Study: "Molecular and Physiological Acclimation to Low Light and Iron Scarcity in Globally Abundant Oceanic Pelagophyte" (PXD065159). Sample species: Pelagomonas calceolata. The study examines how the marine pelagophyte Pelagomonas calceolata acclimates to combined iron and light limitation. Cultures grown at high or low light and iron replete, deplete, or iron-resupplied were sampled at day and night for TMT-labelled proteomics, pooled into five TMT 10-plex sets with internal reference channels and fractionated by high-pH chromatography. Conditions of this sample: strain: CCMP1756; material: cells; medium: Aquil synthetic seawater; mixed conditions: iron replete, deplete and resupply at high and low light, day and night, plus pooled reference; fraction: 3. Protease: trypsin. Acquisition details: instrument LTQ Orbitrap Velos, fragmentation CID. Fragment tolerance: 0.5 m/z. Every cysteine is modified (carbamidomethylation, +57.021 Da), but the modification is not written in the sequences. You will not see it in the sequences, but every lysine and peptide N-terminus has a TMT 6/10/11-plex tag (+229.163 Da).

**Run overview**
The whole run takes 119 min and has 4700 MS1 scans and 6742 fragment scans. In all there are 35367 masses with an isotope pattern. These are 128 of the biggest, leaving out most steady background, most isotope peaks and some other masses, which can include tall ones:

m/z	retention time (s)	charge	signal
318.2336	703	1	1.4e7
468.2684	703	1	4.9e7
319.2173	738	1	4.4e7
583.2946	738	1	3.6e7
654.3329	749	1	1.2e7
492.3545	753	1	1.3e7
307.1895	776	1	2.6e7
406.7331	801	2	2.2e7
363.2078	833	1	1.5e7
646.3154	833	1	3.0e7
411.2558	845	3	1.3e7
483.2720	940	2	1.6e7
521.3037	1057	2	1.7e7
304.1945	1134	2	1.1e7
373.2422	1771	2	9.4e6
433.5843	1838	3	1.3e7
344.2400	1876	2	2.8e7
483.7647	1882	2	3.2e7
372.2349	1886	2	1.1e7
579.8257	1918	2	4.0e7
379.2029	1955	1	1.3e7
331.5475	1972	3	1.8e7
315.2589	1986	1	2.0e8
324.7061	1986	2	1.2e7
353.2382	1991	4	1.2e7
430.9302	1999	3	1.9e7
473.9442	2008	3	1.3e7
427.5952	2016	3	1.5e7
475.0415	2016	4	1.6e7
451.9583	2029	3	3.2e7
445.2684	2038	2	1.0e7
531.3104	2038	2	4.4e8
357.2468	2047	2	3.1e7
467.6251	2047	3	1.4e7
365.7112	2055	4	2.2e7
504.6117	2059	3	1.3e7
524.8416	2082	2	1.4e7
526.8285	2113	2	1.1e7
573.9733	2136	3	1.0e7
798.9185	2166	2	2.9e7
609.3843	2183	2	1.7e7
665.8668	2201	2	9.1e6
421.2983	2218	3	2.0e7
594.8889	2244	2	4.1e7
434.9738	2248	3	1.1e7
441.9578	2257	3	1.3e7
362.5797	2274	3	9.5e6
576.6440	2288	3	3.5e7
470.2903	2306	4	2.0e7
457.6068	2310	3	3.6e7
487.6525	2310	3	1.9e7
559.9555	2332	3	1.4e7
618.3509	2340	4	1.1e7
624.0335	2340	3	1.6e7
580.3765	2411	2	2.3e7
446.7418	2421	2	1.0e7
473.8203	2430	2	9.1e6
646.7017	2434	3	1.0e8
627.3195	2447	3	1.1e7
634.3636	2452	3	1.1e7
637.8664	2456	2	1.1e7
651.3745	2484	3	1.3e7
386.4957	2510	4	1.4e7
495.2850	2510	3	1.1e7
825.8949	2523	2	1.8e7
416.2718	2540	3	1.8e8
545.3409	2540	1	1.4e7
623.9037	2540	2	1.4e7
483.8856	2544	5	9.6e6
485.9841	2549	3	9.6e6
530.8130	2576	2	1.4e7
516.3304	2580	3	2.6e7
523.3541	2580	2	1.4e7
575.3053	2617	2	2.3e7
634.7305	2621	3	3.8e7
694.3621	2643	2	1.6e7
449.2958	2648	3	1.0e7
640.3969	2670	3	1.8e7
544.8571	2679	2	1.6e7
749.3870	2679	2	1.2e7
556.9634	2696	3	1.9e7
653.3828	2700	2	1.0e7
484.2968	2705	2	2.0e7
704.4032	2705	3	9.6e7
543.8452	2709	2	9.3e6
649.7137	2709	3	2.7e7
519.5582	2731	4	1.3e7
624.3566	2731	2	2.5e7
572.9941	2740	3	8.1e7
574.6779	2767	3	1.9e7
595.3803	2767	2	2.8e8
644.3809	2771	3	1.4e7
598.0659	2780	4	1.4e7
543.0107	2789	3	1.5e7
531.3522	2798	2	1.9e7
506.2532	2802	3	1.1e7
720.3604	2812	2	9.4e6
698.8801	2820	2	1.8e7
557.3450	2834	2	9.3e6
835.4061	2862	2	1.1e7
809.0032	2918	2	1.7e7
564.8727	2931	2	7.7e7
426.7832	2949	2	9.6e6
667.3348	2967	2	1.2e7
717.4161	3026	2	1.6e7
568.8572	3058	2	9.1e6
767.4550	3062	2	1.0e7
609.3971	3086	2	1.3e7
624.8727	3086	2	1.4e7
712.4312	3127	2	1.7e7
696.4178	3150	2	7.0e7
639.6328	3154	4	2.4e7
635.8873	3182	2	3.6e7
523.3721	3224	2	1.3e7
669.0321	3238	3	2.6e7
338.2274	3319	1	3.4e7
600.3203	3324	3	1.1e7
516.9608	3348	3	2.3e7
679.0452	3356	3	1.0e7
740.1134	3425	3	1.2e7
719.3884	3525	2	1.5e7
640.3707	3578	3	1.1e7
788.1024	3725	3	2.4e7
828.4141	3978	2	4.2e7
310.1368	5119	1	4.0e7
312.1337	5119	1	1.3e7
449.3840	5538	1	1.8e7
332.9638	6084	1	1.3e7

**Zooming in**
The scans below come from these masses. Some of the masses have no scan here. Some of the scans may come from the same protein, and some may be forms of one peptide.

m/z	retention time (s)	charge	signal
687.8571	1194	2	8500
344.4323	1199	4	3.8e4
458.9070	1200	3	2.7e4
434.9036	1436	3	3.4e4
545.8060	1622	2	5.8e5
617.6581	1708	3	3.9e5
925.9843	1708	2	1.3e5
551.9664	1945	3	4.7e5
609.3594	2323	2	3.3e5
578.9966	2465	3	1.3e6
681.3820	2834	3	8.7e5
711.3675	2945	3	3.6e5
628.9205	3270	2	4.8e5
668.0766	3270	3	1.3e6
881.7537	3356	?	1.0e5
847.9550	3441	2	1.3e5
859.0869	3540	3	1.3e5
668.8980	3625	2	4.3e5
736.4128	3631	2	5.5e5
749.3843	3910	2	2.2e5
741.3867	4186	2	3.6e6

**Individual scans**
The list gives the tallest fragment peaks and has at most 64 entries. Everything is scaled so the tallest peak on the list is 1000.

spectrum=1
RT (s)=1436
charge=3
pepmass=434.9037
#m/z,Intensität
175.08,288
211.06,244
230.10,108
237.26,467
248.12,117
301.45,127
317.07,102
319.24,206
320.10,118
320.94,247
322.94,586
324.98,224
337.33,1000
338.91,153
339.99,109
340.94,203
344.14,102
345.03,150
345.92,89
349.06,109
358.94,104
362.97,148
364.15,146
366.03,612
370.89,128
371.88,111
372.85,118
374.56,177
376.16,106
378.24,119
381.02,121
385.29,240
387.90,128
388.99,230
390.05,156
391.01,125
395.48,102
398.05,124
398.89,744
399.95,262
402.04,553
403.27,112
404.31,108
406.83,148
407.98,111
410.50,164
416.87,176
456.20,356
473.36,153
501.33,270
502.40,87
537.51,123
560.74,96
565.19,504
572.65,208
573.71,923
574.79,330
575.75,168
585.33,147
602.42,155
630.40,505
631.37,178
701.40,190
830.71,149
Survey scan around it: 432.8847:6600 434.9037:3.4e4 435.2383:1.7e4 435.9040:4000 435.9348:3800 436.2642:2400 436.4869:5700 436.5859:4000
Assignments:
y1 +R 175.08
y4 +AAR 473.36
y4 2+ 237.26
y5 +E 602.42
y6 2+ +A 337.33
y7 2+ +E 402.04
b3 +AEA 501.33
b4 +E 630.40
b5 +A 701.40
b9 2+ 565.19
y3-NH3 385.29
b3 iso1 502.40
b4 iso1 631.37
Putative IDs:
1. AEAEAEAARR [high]

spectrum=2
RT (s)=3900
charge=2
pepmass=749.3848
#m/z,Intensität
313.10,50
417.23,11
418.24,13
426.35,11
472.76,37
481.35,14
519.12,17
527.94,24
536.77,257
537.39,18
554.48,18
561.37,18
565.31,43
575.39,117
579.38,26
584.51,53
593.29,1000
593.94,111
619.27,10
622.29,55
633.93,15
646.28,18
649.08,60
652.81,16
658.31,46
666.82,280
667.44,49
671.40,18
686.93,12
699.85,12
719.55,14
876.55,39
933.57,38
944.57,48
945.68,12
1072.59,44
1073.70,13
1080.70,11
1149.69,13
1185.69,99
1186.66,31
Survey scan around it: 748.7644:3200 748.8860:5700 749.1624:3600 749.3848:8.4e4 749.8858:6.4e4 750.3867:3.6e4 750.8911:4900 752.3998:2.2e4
Assignments:
y2 +FF 313.10
y3 +I 426.35
y7 876.55
y8 +G 933.57
b3 +STM[Oxidation] 565.31
b4 +G 622.29
b7 +PPQ 944.57
b8 +Q 1072.59
b9 +I 1185.69
b7 iso1 945.68
b8 iso1 1073.70
b9 iso1 1186.66
Putative IDs:
1. STM[Oxidation]GPPQQIFF [high]

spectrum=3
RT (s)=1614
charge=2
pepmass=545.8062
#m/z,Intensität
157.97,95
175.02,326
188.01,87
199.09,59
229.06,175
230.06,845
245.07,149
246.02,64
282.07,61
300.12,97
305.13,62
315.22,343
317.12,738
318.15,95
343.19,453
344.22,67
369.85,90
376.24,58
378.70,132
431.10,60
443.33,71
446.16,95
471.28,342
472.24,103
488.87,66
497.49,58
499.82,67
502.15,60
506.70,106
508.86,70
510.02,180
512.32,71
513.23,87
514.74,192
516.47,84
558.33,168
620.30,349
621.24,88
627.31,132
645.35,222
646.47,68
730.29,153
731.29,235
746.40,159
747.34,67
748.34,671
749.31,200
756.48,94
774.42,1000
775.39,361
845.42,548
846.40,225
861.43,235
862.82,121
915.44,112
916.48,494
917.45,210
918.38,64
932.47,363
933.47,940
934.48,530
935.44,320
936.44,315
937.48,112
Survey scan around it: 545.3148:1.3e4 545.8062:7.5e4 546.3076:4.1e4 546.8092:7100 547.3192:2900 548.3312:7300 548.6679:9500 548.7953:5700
Assignments:
y1 +R 175.02
y3 +AA 317.12
y4 +E 446.16
y6 +SS 620.30
y7 +Q 748.34
b1 +I 343.19
b2 +Q 471.28
b3 +S 558.33
b4 +S 645.35
b5 +E 774.42
b6 +A 845.42
b7 +A 916.48
y1-NH3 157.97
y2-NH3 229.06
y3-NH3 300.12
y7-H2O 730.29
y7-NH3 731.29
b4-H2O 627.31
b5-H2O 756.48
a1 315.22
a2 443.33
a5 746.40
b2 iso1 472.24
y6 iso1 621.24
b4 iso1 646.47
y7 iso1 749.31
b5 iso1 775.39
b6 iso1 846.40
b7 iso1 917.45
Putative IDs:
1. IQSSEAAR [very high]

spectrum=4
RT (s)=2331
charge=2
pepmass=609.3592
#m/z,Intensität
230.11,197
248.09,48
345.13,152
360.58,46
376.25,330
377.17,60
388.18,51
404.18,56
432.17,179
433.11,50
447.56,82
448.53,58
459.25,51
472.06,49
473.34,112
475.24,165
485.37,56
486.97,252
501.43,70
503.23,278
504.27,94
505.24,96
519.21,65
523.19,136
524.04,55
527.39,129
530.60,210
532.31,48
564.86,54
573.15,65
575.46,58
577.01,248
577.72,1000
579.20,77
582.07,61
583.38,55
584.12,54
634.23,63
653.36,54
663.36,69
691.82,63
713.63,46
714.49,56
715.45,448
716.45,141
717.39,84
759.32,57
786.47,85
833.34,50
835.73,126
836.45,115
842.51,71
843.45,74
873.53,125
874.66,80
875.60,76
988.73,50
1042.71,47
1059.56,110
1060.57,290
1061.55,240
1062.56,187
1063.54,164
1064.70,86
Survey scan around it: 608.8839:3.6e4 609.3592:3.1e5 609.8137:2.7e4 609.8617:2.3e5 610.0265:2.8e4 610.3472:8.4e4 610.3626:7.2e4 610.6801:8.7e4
Assignments:
y1 +K 376.25
y2 +E 505.24
y4 +PL 715.45
y5 +A 786.47
y6 +S 873.53
b1 +D 345.13
b2 +S 432.17
b3 +A 503.23
b6 +PLE 842.51
b3-H2O 485.37
a2 404.18
a3 475.24
y1 iso1 377.17
b2 iso1 433.11
b3 iso1 504.27
y4 iso1 716.45
y6 iso1 874.66
Putative IDs:
1. DSAPLEK [moderate]

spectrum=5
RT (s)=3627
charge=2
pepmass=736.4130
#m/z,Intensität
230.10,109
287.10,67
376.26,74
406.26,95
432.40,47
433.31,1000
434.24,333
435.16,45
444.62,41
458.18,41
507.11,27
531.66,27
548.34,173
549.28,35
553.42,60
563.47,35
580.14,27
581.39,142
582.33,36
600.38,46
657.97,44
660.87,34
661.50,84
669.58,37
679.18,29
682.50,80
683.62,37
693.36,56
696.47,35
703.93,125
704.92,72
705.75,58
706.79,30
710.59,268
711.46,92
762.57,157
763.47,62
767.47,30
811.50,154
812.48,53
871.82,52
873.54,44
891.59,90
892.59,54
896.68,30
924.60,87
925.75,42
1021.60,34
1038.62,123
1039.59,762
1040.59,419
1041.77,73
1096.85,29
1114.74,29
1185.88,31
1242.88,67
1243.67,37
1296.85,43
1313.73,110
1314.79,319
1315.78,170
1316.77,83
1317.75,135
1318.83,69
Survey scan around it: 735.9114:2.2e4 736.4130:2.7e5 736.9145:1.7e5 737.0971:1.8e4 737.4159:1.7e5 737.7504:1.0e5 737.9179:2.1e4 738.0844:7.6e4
Assignments:
y1 +K 376.26
y2 +G 433.31
y3 +D 548.34
y4 +I 661.50
y5 +T 762.57
y6 +E 891.59
y7 +F 1038.62
b3 +GFF 581.39
b4 +E 710.59
b5 +T 811.50
b6 +I 924.60
b7 +D 1039.59
y6-H2O 873.54
b3-H2O 563.47
a2 406.26
a3 553.42
a4 682.50
y3 iso1 549.28
b3 iso1 582.33
b4 iso1 711.46
y5 iso1 763.47
b5 iso1 812.48
y6 iso1 892.59
b6 iso1 925.75
b7 iso1 1040.59
Putative IDs:
1. GFFETIDGK [very high]

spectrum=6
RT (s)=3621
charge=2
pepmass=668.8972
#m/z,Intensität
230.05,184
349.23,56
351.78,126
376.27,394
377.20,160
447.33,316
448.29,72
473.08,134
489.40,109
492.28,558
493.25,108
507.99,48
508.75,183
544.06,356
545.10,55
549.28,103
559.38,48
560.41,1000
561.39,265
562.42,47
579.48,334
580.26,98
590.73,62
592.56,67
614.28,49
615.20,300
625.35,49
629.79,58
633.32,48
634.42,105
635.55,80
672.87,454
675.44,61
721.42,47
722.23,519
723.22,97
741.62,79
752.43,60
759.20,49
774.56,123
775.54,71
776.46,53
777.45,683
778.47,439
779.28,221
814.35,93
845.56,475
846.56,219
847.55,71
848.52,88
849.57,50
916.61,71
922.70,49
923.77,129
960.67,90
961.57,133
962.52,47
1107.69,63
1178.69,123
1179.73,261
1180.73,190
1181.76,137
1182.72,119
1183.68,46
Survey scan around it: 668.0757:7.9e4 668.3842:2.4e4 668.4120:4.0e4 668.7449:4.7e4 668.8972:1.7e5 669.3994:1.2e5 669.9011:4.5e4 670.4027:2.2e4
Assignments:
y1 +K 376.27
y2 +L 489.40
y3 +A 560.41
y4 +D 675.44
y6 +GL 845.56
y7 +D 960.67
b2 +FD 492.28
b3 +G 549.28
b5 +LD 777.45
b6 +A 848.52
b7 +L 961.57
a1 349.23
a4 634.42
b2 iso1 493.25
y3 iso1 561.39
b5 iso1 778.47
y6 iso1 846.56
b6 iso1 849.57
b7 iso1 962.52
Putative IDs:
1. FDGLDALK [very high]

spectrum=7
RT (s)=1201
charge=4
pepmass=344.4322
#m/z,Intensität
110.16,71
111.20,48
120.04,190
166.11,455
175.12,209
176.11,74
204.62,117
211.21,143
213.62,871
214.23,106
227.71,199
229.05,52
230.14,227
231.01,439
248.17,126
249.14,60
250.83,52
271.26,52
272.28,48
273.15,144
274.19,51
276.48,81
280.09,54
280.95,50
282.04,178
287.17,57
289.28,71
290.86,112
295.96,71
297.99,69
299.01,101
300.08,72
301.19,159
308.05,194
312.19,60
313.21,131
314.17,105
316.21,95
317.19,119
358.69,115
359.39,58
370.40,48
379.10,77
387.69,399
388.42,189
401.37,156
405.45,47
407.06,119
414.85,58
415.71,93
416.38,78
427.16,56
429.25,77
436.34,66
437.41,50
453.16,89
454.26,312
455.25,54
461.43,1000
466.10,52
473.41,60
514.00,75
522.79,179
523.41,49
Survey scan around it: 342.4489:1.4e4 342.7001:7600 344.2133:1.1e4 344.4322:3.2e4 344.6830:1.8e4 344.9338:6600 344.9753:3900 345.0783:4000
Assignments:
y1 +R 175.12
y2 2+ +R 166.11
y4 2+ +VD 273.15
y6 2+ +DN 387.69
y7 2+ +F 461.43
y7 3+ 308.05
b1 +S 317.19
b2 +H 454.26
b2 2+ 227.71
b3 2+ +F 301.19
b4 2+ +D 358.69
b5 2+ +N 415.71
b7 2+ +VD 522.79
y2-H2O 313.21
imm(H) 110.16
imm(F) 120.04
b2 iso1 455.25
Putative IDs:
1. SHFDNVDRR [very high]

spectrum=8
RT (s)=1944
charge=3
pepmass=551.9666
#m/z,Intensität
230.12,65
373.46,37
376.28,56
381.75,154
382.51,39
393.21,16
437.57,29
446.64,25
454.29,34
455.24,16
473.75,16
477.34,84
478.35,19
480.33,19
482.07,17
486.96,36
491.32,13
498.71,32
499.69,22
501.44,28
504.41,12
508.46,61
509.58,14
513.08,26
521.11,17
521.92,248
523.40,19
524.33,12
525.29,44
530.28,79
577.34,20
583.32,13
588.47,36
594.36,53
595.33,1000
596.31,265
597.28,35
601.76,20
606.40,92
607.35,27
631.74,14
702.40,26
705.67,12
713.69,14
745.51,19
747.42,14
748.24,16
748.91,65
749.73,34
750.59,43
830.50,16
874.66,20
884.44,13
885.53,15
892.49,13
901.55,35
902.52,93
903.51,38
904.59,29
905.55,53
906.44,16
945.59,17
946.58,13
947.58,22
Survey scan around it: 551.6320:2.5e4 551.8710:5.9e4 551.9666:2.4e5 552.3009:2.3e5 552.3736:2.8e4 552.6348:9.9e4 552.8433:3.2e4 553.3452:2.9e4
Assignments:
y1 +K 376.28
y2 +T 477.34
y3 +E 606.40
y4 2+ +R 381.75
y7 2+ +PAE 530.28
b3 +YSD 595.33
b3-H2O 577.34
y2 iso1 478.35
b3 iso1 596.31
y3 iso1 607.35
Putative IDs:
1. YSDPAERETK [very high]

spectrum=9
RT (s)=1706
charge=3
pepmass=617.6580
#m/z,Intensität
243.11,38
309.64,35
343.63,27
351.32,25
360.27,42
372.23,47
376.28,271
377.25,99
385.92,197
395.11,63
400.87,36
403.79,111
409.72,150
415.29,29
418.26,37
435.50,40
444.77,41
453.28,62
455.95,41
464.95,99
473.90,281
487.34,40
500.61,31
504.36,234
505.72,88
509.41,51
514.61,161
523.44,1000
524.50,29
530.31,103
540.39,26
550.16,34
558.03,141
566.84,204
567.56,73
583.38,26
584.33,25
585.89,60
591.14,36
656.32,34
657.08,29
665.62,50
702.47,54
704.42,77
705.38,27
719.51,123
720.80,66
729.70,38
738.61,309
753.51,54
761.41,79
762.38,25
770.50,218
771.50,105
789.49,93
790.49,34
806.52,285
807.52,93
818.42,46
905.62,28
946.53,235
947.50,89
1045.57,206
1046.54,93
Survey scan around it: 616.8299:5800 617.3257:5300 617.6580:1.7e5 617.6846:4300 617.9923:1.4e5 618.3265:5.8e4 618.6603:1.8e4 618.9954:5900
Assignments:
y1 +K 376.28
y2 +Q 504.36
y4 +TN 719.51
y4 2+ 360.27
y5 +S 806.52
y5 2+ 403.79
y6 +V 905.62
y6 2+ 453.28
b2 +GQ 415.29
b3 +D 530.31
b5 +SS 704.42
b6 +G 761.41
b7 +G 818.42
b7 2+ 409.72
b8 +Q 946.53
b8 2+ 473.90
b9 +V 1045.57
b9 2+ 523.44
b10 2+ +S 566.84
b13 2+ +TNQ 738.61
y2-NH3 487.34
y4-NH3 702.47
y5-NH3 789.49
b8-H2O 2+ 464.95
b10-H2O 2+ 558.03
y1 iso1 377.25
b5 iso1 705.38
b6 iso1 762.38
y5-NH3 iso1 790.49
y5 iso1 807.52
b8 iso1 947.50
b9 iso1 1046.54
Putative IDs:
1. GQDSSGGQVSTNQK [very high]

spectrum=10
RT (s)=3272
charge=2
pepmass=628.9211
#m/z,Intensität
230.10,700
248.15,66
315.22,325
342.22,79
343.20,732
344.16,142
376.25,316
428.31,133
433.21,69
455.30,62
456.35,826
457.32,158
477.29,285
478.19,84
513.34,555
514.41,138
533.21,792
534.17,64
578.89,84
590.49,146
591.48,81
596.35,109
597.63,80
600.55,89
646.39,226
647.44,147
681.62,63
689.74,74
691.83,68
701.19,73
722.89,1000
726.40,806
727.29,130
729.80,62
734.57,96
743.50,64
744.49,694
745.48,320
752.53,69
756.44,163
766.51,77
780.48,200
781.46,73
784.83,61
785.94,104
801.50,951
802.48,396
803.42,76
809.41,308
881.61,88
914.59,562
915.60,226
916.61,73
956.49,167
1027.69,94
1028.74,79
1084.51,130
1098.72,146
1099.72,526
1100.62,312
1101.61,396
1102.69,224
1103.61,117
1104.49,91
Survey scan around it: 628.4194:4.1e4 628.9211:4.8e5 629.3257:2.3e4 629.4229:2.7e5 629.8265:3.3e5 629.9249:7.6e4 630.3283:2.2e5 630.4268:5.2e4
Assignments:
y1 +K 376.25
y2 +T 477.29
y3 +L 590.49
y4 +G 647.44
y5 +P 744.49
y6 +G 801.50
y7 +L 914.59
b1 +L 343.20
b2 +L 456.35
b3 +G 513.34
b6 +PGL 780.48
b7 +T 881.61
a1 315.22
a2 428.31
a6 752.53
b2 iso1 457.32
y2 iso1 478.19
b3 iso1 514.41
y5 iso1 745.48
b6 iso1 781.46
y6 iso1 802.48
y7 iso1 915.60
Putative IDs:
1. LLGPGLTK [very high]

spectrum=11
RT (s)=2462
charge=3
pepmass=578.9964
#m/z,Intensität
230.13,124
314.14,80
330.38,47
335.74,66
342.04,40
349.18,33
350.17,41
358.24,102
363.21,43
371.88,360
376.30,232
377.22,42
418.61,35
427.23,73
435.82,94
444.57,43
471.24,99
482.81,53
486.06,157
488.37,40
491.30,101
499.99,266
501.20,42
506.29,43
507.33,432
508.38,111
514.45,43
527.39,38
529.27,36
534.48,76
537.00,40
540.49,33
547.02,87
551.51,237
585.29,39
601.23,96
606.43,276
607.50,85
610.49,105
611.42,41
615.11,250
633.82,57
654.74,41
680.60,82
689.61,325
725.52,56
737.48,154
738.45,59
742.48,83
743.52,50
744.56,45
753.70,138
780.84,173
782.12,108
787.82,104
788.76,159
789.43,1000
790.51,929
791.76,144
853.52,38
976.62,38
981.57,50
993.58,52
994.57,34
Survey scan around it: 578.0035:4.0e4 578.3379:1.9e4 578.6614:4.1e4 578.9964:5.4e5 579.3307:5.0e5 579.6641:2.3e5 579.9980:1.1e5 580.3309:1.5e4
Assignments:
y1 +K 376.30
y2 +M 507.33
y3 +V 606.43
y4 +M 737.48
y6 +QQ 993.58
y9 2+ +LRD 689.61
b1 +Q 358.24
b2 +L 471.24
b3 2+ +R 314.14
b4 +D 742.48
b4 2+ 371.88
b5 2+ +Q 435.82
b6 2+ +Q 499.99
b8 2+ +MV 615.11
b3-NH3 610.49
b4-NH3 725.52
b5-NH3 853.52
b6-NH3 981.57
b9 2+ or y9-H2O 2+ 680.60
y1 iso1 377.22
y2 iso1 508.38
y3 iso1 607.50
b3-NH3 iso1 611.42
y4 iso1 738.45
b4 iso1 743.52
y6 iso1 994.57
Putative IDs:
1. QLRDQQMVMK [very high]

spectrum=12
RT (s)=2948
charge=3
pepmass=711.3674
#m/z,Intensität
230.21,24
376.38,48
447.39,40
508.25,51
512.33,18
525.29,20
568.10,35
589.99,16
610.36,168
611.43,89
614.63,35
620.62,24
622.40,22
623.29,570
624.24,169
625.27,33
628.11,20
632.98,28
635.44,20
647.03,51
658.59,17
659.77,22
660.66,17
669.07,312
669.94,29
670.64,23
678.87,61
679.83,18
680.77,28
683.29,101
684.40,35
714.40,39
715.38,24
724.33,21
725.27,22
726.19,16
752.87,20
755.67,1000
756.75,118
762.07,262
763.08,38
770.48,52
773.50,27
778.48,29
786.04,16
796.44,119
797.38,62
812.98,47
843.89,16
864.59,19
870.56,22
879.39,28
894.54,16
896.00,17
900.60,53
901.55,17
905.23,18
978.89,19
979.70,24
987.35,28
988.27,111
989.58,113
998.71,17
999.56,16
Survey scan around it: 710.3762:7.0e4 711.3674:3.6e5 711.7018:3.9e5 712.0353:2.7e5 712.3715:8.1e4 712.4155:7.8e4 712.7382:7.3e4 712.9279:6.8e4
Assignments:
y1 +K 376.38
y2 +A 447.39
y3 +Y 610.36
y5 +AD 796.44
y11 2+ 755.67
y12 2+ +D 812.98
b2 +YD 508.25
b3 +D 623.29
b9 2+ 669.07
b11 2+ +AD 762.07
y5-H2O 778.48
b3 iso1 624.24
y5 iso1 797.38
Putative IDs:
1. YDDIRIESDADYAK [very high]

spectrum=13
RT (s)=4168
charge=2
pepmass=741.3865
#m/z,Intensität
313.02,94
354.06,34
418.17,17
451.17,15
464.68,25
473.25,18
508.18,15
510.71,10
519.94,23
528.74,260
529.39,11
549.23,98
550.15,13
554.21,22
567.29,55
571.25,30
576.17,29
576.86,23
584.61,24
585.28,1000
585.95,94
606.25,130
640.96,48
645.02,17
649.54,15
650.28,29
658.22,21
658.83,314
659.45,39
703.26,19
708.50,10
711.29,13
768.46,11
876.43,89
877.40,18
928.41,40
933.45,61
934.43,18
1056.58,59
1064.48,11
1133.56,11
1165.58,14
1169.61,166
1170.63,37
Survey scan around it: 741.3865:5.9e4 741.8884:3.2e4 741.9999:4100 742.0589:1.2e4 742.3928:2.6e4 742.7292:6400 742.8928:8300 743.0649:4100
Relative to scan 2, the neutral mass is about 16.00 Da lighter. Shared peaks include that scan's y2, y7 and y8. Shifted by that mass: scan 2's b3 to 549.23, b4 to 606.25, b7 to 928.41, b8 to 1056.58, b9 to 1169.61.
Assignments:
y2 +FF 313.02
y4 +QI 554.21
y7 +PPQ 876.43
y8 +G 933.45
b3 +STM 549.23
b4 +G 606.25
b7 +PPQ 928.41
b8 +Q 1056.58
b9 +I 1169.61
b3 iso1 550.15
y7 iso1 877.40
y8 iso1 934.43
b9 iso1 1170.63
Putative IDs:
1. STMGPPQQIFF [very high]

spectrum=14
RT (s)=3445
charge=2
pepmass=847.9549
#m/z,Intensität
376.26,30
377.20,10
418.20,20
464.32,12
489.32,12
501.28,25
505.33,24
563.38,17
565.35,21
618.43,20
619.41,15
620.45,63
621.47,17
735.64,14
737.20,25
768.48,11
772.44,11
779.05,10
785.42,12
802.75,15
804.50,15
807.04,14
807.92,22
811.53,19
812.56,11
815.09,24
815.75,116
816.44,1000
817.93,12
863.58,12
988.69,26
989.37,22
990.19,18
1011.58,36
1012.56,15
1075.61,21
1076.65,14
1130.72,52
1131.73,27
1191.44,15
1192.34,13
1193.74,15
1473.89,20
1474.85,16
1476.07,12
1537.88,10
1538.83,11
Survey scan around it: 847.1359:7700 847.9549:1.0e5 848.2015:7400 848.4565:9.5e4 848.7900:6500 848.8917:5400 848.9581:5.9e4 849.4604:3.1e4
Assignments:
y1 +K 376.26
y3 +ML 620.45
y8 1130.72
b3 +GMM[Oxidation] 565.35
b8 1075.61
y1 iso1 377.20
y3 iso1 621.47
b8 iso1 1076.65
y8 iso1 1131.73
Putative IDs:
1. GMM[Oxidation]PGIQDMLK [moderate]
2. GM[Oxidation]MPGIQDMLK [very low]
The doubt is over which residue is modified.

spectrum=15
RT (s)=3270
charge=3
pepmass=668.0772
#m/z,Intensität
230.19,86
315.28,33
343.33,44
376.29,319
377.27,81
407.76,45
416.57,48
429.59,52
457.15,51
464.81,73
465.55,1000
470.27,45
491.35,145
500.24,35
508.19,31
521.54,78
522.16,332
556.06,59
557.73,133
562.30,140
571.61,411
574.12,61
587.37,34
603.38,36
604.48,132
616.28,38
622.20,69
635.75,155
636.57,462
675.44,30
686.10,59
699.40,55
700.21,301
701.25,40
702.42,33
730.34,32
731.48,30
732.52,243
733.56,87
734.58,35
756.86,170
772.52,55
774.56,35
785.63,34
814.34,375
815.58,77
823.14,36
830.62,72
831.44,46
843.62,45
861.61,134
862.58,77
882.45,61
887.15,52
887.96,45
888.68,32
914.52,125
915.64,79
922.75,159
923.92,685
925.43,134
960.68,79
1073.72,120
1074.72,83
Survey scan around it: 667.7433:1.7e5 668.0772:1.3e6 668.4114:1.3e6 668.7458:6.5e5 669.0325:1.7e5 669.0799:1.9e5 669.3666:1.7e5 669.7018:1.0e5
Assignments:
y1 +K 376.29
y2 +D 491.35
y3 +I 604.48
y4 +A 675.44
y5 +G 732.52
y6 +E 861.61
y7 +V 960.68
y8 +L 1073.72
y11 2+ +NKD 830.62
b1 +L 343.33
b4 2+ +NKD 465.55
b5 2+ +L 522.16
b6 2+ +V 571.61
b7 2+ +E 635.75
b9 2+ +GA 700.21
b10 2+ +I 756.86
b11 2+ +D 814.34
a1 315.28
y1 iso1 377.27
y5 iso1 733.56
y6 iso1 862.58
y8 iso1 1074.72
Putative IDs:
1. LNKDLVEGAIDK [very high]

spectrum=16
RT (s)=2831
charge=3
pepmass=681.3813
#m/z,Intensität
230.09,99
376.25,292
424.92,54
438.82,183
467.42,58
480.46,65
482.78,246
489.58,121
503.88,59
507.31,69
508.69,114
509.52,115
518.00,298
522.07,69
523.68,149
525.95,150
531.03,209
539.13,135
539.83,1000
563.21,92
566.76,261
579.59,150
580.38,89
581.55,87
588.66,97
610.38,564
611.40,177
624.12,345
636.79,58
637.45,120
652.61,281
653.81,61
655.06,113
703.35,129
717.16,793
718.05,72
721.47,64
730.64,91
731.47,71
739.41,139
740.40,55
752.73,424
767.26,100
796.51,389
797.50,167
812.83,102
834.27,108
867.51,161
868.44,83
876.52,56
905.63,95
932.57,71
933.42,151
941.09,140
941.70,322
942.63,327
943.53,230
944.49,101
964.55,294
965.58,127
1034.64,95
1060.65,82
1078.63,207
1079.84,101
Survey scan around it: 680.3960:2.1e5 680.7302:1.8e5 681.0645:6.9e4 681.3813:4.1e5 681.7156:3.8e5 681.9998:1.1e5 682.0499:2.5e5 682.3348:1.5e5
Assignments:
y1 +K 376.25
y3 +AY 610.38
y4 +E 739.41
y5 +G 796.51
y6 +A 867.51
y7 +P 964.55
y7 2+ 482.78
b5 876.52
b5 2+ 438.82
b6 2+ +T 489.58
b7 +T 1078.63
b7 2+ 539.83
b8 2+ +P 588.66
b9 2+ +A 624.12
b10 2+ +G 652.61
b11 2+ +E 717.16
b12 2+ +A 752.73
b13 2+ +Y 834.27
y4-H2O 721.47
b7-H2O 1060.65
b7-H2O 2+ 531.03
b8-H2O 2+ 579.59
y3 iso1 611.40
y4 iso1 740.40
y5 iso1 797.50
y6 iso1 868.44
y7 iso1 965.58
Putative IDs:
1. RLFTETTPAGEAYK [very high]

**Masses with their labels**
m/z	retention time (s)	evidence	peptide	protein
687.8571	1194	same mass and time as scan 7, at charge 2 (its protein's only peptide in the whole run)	SHFDNVDRR	SAM domain-containing protein (A0A8J2X1Y5) (rests on one peptide)
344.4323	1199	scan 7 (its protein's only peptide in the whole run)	SHFDNVDRR	SAM domain-containing protein (A0A8J2X1Y5) (rests on one peptide)
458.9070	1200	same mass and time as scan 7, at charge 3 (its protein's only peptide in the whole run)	SHFDNVDRR	SAM domain-containing protein (A0A8J2X1Y5) (rests on one peptide)
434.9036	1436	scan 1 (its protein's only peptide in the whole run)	AEAEAEAARR	Uncharacterized protein (A0A8J2WX57) (rests on one peptide)
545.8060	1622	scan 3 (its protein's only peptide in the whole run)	IQSSEAAR	Intraflagellar transport protein 74 homolog (A0A8J2SUY1) (rests on one peptide)
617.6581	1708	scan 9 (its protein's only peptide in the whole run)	GQDSSGGQVSTNQK	Apple domain-containing protein (A0A8J2S471) (rests on one peptide)
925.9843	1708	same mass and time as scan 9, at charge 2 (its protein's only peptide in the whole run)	GQDSSGGQVSTNQK	Apple domain-containing protein (A0A8J2S471) (rests on one peptide)
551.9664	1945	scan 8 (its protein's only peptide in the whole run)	YSDPAERETK	Plastid light harvesting protein (A0A6S8W9B6) (rests on one peptide)
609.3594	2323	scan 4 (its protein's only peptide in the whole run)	DSAPLEK (uncertain)	Uncharacterized protein (A0A7S4EAV9), if the peptide is right (rests on one peptide)
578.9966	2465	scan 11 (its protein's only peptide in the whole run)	QLRDQQMVMK	Translocon Sec61/SecY plug domain-containing protein (A0A6S8R4C2) (rests on one peptide)
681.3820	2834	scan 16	RLFTETTPAGEAYK	ferredoxin--NADP(+) reductase (A0A8J2SVJ3)
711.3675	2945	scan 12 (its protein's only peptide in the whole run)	YDDIRIESDADYAK	Uncharacterized protein (A0A8J2SH93) (rests on one peptide)
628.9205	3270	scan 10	LLGPGLTK	Ribosomal protein (A0A7S4E450)
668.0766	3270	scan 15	LNKDLVEGAIDK	Ribosomal protein (A0A7S4E450)
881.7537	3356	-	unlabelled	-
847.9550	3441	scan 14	GMM[Oxidation]PGIQDMLK (site uncertain)	ferredoxin--NADP(+) reductase (A0A8J2SVJ3)
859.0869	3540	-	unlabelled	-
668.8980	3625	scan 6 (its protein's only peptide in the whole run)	FDGLDALK	riboflavin kinase (A0A8J2SHG5) (rests on one peptide)
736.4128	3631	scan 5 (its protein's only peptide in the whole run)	GFFETIDGK	Uncharacterized protein (A0A8J2SNJ8) (rests on one peptide)
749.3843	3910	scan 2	STM[Oxidation]GPPQQIFF	Ribosomal protein (A0A7S4E450)
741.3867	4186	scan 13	STMGPPQQIFF	Ribosomal protein (A0A7S4E450)

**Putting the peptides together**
- Scans 2, 10, 13 and 15: 3 peptides of Ribosomal protein (PCAL00307_LOCUS3326, A0A7S4E450). These scans cover residues 4-15, 134-141 and 219-229 of its 229 residues.
- Scans 14 and 16: 2 peptides of ferredoxin--NADP(+) reductase (PECAL_5P26890, A0A8J2SVJ3). These scans cover residues 222-235 and 354-364 of its 392 residues.